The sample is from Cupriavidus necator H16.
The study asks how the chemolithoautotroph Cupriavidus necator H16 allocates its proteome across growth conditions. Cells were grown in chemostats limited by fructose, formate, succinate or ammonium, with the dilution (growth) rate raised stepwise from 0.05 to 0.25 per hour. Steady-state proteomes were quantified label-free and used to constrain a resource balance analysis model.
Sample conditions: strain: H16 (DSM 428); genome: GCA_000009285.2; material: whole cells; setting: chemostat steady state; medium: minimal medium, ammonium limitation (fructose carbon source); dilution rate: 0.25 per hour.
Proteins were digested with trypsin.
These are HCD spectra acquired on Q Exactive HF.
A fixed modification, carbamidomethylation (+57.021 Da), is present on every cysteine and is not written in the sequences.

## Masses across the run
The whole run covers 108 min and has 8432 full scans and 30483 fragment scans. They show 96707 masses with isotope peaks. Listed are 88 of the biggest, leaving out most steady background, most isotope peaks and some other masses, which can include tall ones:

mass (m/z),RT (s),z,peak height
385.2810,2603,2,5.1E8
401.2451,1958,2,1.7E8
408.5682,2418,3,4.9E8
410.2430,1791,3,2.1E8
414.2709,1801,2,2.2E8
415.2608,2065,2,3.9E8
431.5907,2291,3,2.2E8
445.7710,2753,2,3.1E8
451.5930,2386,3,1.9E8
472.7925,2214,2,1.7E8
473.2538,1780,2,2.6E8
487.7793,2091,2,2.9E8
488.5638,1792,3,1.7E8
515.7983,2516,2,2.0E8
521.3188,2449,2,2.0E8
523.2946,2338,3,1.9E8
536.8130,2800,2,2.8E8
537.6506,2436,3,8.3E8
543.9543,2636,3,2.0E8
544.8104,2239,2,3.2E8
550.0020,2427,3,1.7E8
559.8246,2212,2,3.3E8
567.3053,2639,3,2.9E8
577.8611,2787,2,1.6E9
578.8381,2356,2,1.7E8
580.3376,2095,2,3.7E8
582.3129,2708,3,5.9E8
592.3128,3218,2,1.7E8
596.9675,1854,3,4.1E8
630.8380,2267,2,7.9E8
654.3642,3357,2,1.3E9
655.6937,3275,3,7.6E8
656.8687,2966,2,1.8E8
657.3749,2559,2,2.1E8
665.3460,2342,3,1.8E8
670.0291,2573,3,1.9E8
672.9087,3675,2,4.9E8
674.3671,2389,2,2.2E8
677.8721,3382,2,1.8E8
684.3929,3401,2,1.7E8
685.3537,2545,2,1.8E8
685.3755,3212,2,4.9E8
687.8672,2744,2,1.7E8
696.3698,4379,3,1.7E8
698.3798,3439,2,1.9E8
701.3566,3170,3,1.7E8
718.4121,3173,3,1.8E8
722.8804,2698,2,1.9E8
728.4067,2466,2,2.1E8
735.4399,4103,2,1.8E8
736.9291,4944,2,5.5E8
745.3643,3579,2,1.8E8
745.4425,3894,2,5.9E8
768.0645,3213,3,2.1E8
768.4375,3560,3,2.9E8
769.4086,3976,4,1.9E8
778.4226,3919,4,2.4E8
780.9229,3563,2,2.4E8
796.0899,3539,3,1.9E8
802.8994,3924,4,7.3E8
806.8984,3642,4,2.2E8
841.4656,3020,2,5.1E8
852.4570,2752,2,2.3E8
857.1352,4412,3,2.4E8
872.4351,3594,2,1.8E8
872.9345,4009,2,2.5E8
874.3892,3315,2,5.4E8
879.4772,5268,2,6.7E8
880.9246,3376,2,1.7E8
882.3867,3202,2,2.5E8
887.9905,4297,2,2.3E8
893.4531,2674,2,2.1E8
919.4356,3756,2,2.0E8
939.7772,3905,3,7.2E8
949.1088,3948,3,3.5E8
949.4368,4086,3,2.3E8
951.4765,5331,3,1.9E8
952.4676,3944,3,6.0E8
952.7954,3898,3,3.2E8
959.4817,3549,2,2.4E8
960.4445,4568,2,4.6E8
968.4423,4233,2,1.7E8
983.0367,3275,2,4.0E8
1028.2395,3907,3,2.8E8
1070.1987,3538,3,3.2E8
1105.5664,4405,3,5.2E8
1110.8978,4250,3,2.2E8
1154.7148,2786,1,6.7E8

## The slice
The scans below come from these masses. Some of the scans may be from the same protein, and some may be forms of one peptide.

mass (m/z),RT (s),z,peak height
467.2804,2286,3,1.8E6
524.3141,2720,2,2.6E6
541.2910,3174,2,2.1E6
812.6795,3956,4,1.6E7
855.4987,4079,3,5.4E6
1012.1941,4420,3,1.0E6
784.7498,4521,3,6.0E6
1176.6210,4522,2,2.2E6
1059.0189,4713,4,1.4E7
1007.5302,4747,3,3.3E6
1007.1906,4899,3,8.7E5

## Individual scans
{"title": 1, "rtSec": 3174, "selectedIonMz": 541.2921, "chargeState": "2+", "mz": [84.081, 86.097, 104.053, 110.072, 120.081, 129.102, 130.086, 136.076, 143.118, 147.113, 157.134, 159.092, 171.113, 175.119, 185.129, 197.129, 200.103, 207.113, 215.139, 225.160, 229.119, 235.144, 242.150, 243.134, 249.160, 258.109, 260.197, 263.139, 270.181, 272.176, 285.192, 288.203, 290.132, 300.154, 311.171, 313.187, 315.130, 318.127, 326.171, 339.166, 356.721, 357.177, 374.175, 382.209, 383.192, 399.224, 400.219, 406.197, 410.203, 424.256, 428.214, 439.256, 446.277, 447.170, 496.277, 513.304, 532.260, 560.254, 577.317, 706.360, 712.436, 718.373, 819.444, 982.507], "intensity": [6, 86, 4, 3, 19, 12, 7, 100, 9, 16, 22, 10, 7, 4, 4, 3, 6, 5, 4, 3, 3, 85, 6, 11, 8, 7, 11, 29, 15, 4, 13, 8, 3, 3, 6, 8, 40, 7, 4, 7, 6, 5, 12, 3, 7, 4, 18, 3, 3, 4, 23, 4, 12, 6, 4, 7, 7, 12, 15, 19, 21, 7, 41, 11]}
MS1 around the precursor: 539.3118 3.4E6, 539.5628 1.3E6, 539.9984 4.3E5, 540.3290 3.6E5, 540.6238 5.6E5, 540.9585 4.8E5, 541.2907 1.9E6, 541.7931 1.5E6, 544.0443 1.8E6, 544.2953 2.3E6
Peptide matches:
1. VYLEMWIK, high
Protein: GTPase Era (era, Q0K8N4)
Identified fragments: immonium K-17 at 84.081, immonium L/I at 86.097, immonium M at 104.053, y1-18 at 129.102, y1-17 at 130.086, immonium Y at 136.076, y1 at 147.113, immonium W at 159.092, internal LE-28 at 215.139, a2 at 235.144, internal LE at 243.134, y2 at 260.197, b2 at 263.139, internal MW-28 at 290.132, internal MW at 318.127, internal LEM at 374.175, internal YLE at 406.197, y3 at 446.277, internal EMW at 447.170, internal LEMW at 560.254, y4 at 577.317, y5 at 706.360, y6 at 819.444, y7 at 982.507

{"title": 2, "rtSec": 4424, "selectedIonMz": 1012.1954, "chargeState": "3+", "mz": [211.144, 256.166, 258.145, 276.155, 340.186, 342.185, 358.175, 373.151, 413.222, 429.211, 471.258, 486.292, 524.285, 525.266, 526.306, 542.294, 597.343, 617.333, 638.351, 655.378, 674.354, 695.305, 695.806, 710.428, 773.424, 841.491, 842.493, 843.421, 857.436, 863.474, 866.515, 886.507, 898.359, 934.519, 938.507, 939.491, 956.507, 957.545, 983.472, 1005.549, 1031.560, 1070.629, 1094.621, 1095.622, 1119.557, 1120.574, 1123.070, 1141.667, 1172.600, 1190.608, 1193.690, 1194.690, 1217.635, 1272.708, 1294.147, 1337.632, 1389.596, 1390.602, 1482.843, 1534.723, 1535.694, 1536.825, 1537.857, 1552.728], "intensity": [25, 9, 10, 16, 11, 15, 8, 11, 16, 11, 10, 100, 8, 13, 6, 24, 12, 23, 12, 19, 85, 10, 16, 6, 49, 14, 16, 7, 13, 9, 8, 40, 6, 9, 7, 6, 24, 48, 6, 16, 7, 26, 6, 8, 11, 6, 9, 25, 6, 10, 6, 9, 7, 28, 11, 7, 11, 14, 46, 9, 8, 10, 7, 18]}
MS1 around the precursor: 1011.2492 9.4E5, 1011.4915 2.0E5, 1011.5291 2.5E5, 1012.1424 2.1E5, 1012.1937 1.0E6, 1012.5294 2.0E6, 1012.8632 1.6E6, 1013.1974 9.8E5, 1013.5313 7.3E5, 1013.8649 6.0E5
Peptide matches:
1. IAATNAISDVYAM[Oxidation]GGTPIMALALVGMPIEK, high
Protein: Selenide, water dikinase (selD, Q0K4H9)
Identified fragments: internal PI at 211.144, b3 at 256.166, y2-18 at 258.145, y2 at 276.155, internal PIE at 340.186, internal PIM at 342.185, internal AATN at 358.175, internal PIMA at 413.222, b5 at 471.258, y4 at 486.292, b6-18 at 524.285, b6-17 at 525.266, internal PIMAL at 526.306, b6 at 542.294, internal PIMALA at 597.343, y5 at 617.333, b7-17 at 638.351, b7 at 655.378, y6 at 674.354, y7 at 773.424, b9 at 857.436, y8 at 886.507, b10 at 956.507, y9 at 957.545, y10 at 1070.629, y11 at 1141.667, b12-18 at 1172.600, b12 at 1190.608, y12 at 1272.708, b13 at 1337.632, y14 at 1482.843, b16-18 at 1534.723, b16-17 at 1535.694, b16 at 1552.728

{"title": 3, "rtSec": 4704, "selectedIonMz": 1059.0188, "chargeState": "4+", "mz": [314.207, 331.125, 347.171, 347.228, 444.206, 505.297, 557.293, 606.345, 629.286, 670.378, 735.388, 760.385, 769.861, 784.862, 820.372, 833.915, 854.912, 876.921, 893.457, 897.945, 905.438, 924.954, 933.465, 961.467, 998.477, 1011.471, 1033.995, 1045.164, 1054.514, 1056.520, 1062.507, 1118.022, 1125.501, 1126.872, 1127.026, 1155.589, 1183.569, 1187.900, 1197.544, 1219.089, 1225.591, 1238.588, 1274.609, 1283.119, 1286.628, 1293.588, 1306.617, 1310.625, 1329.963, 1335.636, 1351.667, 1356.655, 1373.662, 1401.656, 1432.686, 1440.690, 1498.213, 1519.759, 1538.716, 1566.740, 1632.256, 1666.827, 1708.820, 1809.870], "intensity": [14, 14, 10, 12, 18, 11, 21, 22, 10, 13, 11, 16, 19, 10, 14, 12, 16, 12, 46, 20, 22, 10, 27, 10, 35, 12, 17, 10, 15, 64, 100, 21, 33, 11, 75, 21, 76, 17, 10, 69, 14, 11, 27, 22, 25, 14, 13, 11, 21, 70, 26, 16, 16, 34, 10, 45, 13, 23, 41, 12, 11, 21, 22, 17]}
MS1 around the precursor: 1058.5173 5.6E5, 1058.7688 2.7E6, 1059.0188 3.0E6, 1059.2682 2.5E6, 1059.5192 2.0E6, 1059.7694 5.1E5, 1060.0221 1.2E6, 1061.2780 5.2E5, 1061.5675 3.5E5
Peptide matches: no reliable match

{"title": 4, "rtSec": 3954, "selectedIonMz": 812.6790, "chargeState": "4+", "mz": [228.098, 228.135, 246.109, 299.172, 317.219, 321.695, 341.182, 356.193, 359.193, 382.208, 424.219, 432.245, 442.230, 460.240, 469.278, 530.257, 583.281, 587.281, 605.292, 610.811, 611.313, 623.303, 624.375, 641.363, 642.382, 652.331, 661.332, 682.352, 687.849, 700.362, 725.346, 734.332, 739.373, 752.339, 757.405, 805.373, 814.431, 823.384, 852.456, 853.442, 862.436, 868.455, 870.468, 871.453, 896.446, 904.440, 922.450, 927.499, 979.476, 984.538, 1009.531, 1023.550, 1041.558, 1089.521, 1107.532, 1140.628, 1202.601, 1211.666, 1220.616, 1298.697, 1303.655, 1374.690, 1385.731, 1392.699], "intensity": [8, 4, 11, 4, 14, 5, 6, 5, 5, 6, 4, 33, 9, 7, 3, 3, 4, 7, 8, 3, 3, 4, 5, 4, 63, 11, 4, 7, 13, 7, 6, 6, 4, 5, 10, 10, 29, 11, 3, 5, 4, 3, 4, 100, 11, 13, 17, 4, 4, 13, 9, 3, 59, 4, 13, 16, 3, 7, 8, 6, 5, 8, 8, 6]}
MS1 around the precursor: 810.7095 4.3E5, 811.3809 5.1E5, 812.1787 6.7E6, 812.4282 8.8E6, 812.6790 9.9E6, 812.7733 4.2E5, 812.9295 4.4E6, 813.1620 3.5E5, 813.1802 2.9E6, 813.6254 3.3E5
Peptide matches: no reliable match

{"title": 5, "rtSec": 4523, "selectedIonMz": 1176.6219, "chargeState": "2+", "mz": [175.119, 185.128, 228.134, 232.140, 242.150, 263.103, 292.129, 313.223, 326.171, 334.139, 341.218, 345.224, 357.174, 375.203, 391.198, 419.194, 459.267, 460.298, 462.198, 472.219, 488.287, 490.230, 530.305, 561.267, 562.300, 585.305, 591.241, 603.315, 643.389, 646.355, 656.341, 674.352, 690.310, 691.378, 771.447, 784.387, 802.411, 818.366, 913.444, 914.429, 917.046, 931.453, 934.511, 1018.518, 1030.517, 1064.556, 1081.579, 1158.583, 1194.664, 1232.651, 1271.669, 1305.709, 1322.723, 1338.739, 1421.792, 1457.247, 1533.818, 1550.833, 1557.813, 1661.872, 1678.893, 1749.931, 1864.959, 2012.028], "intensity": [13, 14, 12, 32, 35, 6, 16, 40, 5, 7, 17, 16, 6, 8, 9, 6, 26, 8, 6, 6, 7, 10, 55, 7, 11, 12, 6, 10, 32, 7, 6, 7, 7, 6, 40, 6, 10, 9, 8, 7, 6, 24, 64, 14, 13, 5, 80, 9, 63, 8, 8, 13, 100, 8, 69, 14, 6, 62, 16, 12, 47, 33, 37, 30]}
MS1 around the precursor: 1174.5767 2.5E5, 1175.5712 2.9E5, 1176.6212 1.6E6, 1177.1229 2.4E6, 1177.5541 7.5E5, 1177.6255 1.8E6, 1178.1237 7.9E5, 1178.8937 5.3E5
Peptide matches:
1. LAGVFDAQEVQLFYQIANLGR, high
Protein: DNA polymerase III subunit gamma/tau (dnaX, Q0K937)
Identified fragments: y1 at 175.119, b2 at 185.128, internal VQ at 228.134, y2 at 232.140, b3 at 242.150, internal FD at 263.103, internal YQ at 292.129, a4 at 313.223, internal FDA at 334.139, b4 at 341.218, y3 at 345.224, internal QEV at 357.174, internal AGVF at 375.203, internal GVFD at 419.194, y4 at 459.267, internal FDAQ at 462.198, b5 at 488.287, y5 at 530.305, b6-18 at 585.305, b6 at 603.315, y6 at 643.389, a7 at 646.355, b7-18 at 656.341, b7 at 674.352, y7 at 771.447, b8 at 802.411, b9-18 at 913.444, b9-17 at 914.429, b9 at 931.453, y8 at 934.511, b10 at 1030.517, y9-17 at 1064.556, y9 at 1081.579, b11 at 1158.583, y10 at 1194.664, b12 at 1271.669, y11 at 1322.723, y12 at 1421.792, y13-17 at 1533.818, y13 at 1550.833, y14-17 at 1661.872, y14 at 1678.893, y15 at 1749.931, y16 at 1864.959, y17 at 2012.028

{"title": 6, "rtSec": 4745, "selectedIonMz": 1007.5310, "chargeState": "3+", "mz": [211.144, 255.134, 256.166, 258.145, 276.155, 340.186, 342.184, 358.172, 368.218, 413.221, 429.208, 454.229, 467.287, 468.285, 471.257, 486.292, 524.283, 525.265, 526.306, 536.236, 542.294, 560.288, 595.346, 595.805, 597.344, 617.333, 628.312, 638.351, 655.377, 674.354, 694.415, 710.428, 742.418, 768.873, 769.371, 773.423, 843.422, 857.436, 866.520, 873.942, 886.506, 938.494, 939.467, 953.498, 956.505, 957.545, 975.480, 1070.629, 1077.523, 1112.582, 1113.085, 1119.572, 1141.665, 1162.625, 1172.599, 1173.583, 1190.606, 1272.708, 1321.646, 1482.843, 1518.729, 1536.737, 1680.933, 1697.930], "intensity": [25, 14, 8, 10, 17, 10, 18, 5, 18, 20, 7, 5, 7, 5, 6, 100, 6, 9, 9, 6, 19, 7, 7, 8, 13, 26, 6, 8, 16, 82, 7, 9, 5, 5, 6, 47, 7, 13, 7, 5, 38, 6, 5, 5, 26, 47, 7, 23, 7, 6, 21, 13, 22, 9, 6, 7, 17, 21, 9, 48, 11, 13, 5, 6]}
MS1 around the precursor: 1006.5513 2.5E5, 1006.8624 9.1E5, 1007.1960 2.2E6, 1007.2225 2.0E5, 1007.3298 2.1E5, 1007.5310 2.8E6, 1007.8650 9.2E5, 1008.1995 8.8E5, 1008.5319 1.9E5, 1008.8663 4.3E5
Peptide matches:
1. IAATNAISDVYAMGGTPIMALALVGMPIEK via the M+2 peak, high
Protein: Selenide, water dikinase (selD, Q0K4H9)
Identified fragments: internal PI at 211.144, b3 at 256.166, y2-18 at 258.145, y2 at 276.155, internal PIE at 340.186, internal PIM at 342.184, internal AATN at 358.172, internal PIMA at 413.221, b5-17 at 454.229, y4-18 at 468.285, b5 at 471.257, y4 at 486.292, b6-18 at 524.283, b6-17 at 525.265, internal PIMAL at 526.306, b6 at 542.294, internal PIMALA at 597.344, y5 at 617.333, b7-17 at 638.351, b7 at 655.377, y6 at 674.354, y7 at 773.423, b9 at 857.436, y8 at 886.506, b10-18 at 938.494, b10 at 956.505, y9 at 957.545, y10 at 1070.629, b11 at 1119.572, y11 at 1141.665, b12-18 at 1172.599, b12-17 at 1173.583, b12 at 1190.606, y12 at 1272.708, b13 at 1321.646, y14 at 1482.843, b16-18 at 1518.729, b16 at 1536.737, y17 at 1697.930

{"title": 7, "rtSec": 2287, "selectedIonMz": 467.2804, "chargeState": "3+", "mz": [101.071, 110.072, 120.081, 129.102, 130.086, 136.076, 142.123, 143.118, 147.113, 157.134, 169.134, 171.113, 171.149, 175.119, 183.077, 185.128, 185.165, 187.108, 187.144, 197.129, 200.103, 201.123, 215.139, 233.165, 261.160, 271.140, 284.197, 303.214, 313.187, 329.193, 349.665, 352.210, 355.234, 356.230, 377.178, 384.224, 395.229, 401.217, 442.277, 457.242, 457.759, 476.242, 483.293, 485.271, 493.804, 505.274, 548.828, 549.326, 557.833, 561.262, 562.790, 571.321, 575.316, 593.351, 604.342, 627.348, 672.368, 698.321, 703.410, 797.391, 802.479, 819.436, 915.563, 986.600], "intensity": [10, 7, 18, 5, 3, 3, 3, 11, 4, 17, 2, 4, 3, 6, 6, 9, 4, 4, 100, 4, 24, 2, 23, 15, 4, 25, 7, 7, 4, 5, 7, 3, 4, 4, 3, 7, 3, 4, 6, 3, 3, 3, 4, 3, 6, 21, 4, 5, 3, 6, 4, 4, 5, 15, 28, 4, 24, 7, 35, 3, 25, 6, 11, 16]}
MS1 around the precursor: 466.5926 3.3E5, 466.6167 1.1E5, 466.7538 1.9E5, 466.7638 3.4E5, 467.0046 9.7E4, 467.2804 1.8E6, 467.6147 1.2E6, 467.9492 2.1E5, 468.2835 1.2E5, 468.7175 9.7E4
Peptide matches:
1. TLAQALVVVSDRK, high
Protein: Transcriptional regulator, XRE-family (H16_B1998, Q0JZP4)
Identified fragments: immonium Q at 101.071, y1-18 at 129.102, y1-17 at 130.086, y1 at 147.113, internal LA-28 at 157.134, internal LA at 185.128, internal VS at 187.108, a2 at 187.144, b2-18 at 197.129, internal AQ at 200.103, b2 at 215.139, internal AQA at 271.140, internal ALV at 284.197, y2 at 303.214, internal LAQ at 313.187, y6^2 at 352.210, internal LAQA at 384.224, y3-17 at 401.217, b5 at 485.271, y9^2 at 493.804, y4 at 505.274, y10-18^2 at 548.828, y10-18^2 M+1 at 549.326, y10^2 at 557.833, y11^2 at 593.351, y5 at 604.342, y6 at 703.410, y7 at 802.479, y8 at 915.563, y9 at 986.600
Likely co-fragmented peptide: KQEALGLDVLVHGEAER, charge 4, m/z 466.75; its peaks: y1 at 175.119, b4 at 457.242, y5 at 561.262, b6 at 627.348, y6 at 698.321, y7 at 797.391

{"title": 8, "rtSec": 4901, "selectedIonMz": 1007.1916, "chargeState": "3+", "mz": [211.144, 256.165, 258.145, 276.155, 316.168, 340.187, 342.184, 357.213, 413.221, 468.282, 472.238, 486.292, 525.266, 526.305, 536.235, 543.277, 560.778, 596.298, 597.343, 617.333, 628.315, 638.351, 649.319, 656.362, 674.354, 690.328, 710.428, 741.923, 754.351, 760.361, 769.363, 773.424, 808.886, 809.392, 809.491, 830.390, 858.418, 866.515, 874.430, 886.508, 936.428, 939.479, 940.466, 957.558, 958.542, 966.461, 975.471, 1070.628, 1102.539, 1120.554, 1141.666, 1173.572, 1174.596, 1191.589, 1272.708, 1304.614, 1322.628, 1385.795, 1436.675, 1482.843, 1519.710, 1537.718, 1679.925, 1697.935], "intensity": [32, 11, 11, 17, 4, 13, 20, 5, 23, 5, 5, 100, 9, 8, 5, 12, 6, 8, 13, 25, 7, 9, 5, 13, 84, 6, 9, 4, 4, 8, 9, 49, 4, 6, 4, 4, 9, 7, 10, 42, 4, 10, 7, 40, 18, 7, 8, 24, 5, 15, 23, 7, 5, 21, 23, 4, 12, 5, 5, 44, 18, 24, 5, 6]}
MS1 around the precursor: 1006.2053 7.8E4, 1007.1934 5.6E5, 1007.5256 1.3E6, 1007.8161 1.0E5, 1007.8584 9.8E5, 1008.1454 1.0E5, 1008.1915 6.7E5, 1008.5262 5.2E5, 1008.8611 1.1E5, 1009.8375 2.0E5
Against scan 2, the neutral mass is about 15.01 Da lighter. Shared peaks include that scan's y5, y6, y7, y8, y10, y11, y12 and y14. Moved by the same mass: that scan's b13 to 1322.628, b16 to 1537.718.
Peptide matches:
1. IAATN[Deamidated]AISDVYAMGGTPIMALALVGMPIEK, high
Protein: Selenide, water dikinase (selD, Q0K4H9)
Identified fragments: internal PI at 211.144, b3 at 256.165, y2-18 at 258.145, y2 at 276.155, internal IMA at 316.168, internal PIE at 340.187, internal PIM at 342.184, b4 at 357.213, internal PIMA at 413.221, y4-18 at 468.282, b5 at 472.238, y4 at 486.292, b6-18 at 525.266, internal PIMAL at 526.305, b6 at 543.277, internal PIMALA at 597.343, y5 at 617.333, b7-18 at 638.351, b7 at 656.362, y6 at 674.354, y14^2 at 741.923, y7 at 773.424, b9 at 858.418, y8 at 886.508, b10-18 at 939.479, b10-17 at 940.466, y10 at 1070.628, b11-18 at 1102.539, b11 at 1120.554, y11 at 1141.666, b12-18 at 1173.572, b12 at 1191.589, y12 at 1272.708, b13-18 at 1304.614, b13 at 1322.628, y13 at 1385.795, b15 at 1436.675, y14 at 1482.843, b16-18 at 1519.710, b16 at 1537.718, y17-18 at 1679.925, y17 at 1697.935

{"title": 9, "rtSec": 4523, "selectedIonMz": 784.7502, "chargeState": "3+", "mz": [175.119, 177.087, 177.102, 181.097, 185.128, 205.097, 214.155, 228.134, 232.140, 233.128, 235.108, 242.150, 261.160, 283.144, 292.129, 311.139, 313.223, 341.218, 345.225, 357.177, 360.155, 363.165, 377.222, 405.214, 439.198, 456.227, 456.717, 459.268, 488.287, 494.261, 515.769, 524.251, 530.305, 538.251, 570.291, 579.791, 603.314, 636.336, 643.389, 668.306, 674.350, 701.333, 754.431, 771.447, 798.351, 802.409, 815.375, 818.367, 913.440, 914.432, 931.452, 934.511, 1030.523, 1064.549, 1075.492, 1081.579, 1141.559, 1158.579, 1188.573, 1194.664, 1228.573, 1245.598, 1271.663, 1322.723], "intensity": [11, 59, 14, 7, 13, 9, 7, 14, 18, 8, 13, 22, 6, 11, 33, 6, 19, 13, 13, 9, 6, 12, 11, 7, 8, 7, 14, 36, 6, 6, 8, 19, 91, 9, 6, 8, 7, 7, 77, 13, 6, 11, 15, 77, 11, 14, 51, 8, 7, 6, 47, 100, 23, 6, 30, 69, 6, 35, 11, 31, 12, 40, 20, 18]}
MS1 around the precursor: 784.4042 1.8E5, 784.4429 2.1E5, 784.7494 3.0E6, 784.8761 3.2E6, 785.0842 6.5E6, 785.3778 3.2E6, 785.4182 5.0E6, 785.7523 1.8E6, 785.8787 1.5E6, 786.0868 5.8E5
The same neutral mass as scan 5, in a different charge state and at about the same time. Shared peaks include that scan's y4, y5, y6, y7, y8, y9, y10 and y11.
Peptide matches:
1. LAGVFDAQEVQLFYQIANLGR, high
Protein: DNA polymerase III subunit gamma/tau (dnaX, Q0K937)
Identified fragments: y1 at 175.119, b2 at 185.128, a3 at 214.155, internal VQ at 228.134, y2 at 232.140, b3 at 242.150, internal LF at 261.160, internal FY-28 at 283.144, internal YQ at 292.129, internal FY at 311.139, a4 at 313.223, b4 at 341.218, y3 at 345.225, internal QEV at 357.177, internal YQI at 405.214, internal FYQ at 439.198, y4 at 459.268, b5 at 488.287, y5 at 530.305, b6 at 603.314, y6 at 643.389, b7 at 674.350, y7 at 771.447, b8 at 802.409, b9-18 at 913.440, b9-17 at 914.432, b9 at 931.452, y8 at 934.511, b10 at 1030.523, y9-17 at 1064.549, y9 at 1081.579, b11-17 at 1141.559, b11 at 1158.579, y10 at 1194.664, b12 at 1271.663, y11 at 1322.723

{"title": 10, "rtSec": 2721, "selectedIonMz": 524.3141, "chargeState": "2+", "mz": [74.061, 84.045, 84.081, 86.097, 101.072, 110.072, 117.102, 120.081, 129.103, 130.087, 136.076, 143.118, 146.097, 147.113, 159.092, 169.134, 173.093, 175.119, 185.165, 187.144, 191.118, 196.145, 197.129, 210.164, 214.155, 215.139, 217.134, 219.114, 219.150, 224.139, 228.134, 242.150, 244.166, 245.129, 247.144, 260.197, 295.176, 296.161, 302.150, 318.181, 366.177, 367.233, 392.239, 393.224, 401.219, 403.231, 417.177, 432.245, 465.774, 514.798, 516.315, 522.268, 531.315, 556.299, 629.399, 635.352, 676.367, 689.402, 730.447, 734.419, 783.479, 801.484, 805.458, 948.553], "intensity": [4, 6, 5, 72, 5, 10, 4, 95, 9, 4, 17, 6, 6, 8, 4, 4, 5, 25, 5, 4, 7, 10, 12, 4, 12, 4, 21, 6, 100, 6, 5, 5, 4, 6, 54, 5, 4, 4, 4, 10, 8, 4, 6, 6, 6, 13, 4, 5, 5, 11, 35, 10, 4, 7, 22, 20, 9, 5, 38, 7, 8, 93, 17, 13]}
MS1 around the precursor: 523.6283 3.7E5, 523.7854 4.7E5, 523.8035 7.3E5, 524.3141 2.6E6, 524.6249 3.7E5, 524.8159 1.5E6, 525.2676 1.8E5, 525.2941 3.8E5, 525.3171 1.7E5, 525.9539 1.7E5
Peptide matches:
1. VFATILVER, high
Protein: GTPase Era (era, Q0K8N4)
Identified fragments: immonium T at 74.061, immonium E-18 at 84.045, immonium L/I at 86.097, immonium F at 120.081, internal AT at 173.093, y1 at 175.119, internal TI-28 at 187.144, internal FA-28 at 191.118, internal TI-18 at 197.129, internal TI at 215.139, internal FA at 219.114, a2 at 219.150, b2 at 247.144, b3 at 318.181, y7-18^2 at 392.239, b4-18 at 401.219, y3 at 403.231, y8-18^2 at 465.774, y4 at 516.315, y5 at 629.399, y6 at 730.447, y7-18 at 783.479, y7 at 801.484, y8 at 948.553

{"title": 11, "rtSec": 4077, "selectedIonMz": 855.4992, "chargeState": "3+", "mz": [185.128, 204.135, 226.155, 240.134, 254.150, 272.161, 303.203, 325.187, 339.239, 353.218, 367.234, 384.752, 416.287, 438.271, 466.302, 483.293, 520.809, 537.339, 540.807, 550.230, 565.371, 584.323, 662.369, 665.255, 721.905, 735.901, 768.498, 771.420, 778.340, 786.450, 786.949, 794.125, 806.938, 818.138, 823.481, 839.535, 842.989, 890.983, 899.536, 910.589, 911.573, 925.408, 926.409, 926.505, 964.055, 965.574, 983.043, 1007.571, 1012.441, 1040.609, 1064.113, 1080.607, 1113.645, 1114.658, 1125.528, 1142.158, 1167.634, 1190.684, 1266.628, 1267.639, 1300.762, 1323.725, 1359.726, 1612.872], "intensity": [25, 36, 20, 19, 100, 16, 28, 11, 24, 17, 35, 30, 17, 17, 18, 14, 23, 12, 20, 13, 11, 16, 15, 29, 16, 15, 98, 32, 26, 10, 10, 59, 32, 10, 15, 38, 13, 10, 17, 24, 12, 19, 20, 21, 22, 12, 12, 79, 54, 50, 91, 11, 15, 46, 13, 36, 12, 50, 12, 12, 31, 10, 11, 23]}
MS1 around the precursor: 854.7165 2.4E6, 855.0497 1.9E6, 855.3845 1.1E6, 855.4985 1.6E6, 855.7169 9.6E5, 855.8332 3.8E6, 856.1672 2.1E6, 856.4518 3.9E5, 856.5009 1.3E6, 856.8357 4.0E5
Peptide matches:
1. IAPGVLSEILRN[Deamidated]SVGFAAPAALLVGK, high
Protein: Selenide, water dikinase (selD, Q0K4H9)
Identified fragments: b2 at 185.128, y2 at 204.135, internal AAP at 240.134, internal PGV at 254.150, y3 at 303.203, internal APGV at 325.187, internal PAAL at 353.218, internal PGVL at 367.234, y8^2 at 384.752, y4 at 416.287, b5 at 438.271, internal PAALL at 466.302, y11-17^2 at 520.809, internal PAALLV at 565.371, y8 at 768.498, y16^2 at 786.450, y16^2 M+1 at 786.949, y24^3 at 794.125, y9 at 839.535, y17^2 at 842.989, y18^2 at 899.536, y19^2 at 964.055, b20^2 at 983.043, y20^2 at 1007.571, y11-17 at 1040.609, y21^2 at 1064.113, y22^2 at 1113.645, y12 at 1114.658, y23^2 at 1142.158, y24^2 at 1190.684, y14 at 1300.762

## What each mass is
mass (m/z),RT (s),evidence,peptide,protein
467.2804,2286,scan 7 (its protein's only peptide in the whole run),TLAQALVVVSDRK,"Transcriptional regulator, XRE-family (Q0JZP4) (rests on one peptide)"
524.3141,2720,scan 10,VFATILVER,era
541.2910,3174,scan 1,VYLEMWIK,era
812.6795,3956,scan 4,unknown,-
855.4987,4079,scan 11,IAPGVLSEILRN[Deamidated]SVGFAAPAALLVGK,selD
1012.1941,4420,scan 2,IAATNAISDVYAM[Oxidation]GGTPIMALALVGMPIEK,selD
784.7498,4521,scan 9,LAGVFDAQEVQLFYQIANLGR,dnaX
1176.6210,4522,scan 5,LAGVFDAQEVQLFYQIANLGR,dnaX
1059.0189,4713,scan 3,unknown,-
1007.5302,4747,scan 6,IAATNAISDVYAMGGTPIMALALVGMPIEK via the M+2 peak,selD
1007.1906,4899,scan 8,IAATN[Deamidated]AISDVYAMGGTPIMALALVGMPIEK,selD

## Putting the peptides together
- Scans 1 and 10: 2 peptides of GTPase Era (era, Q0K8N4). These scans cover residues 245-253 and 287-294 of its 312 residues.
- Scans 2, 6, 8 and 11: 2 peptides of Selenide, water dikinase (selD, Q0K4H9). These scans cover residues 24-49 and 86-115 of its 351 residues.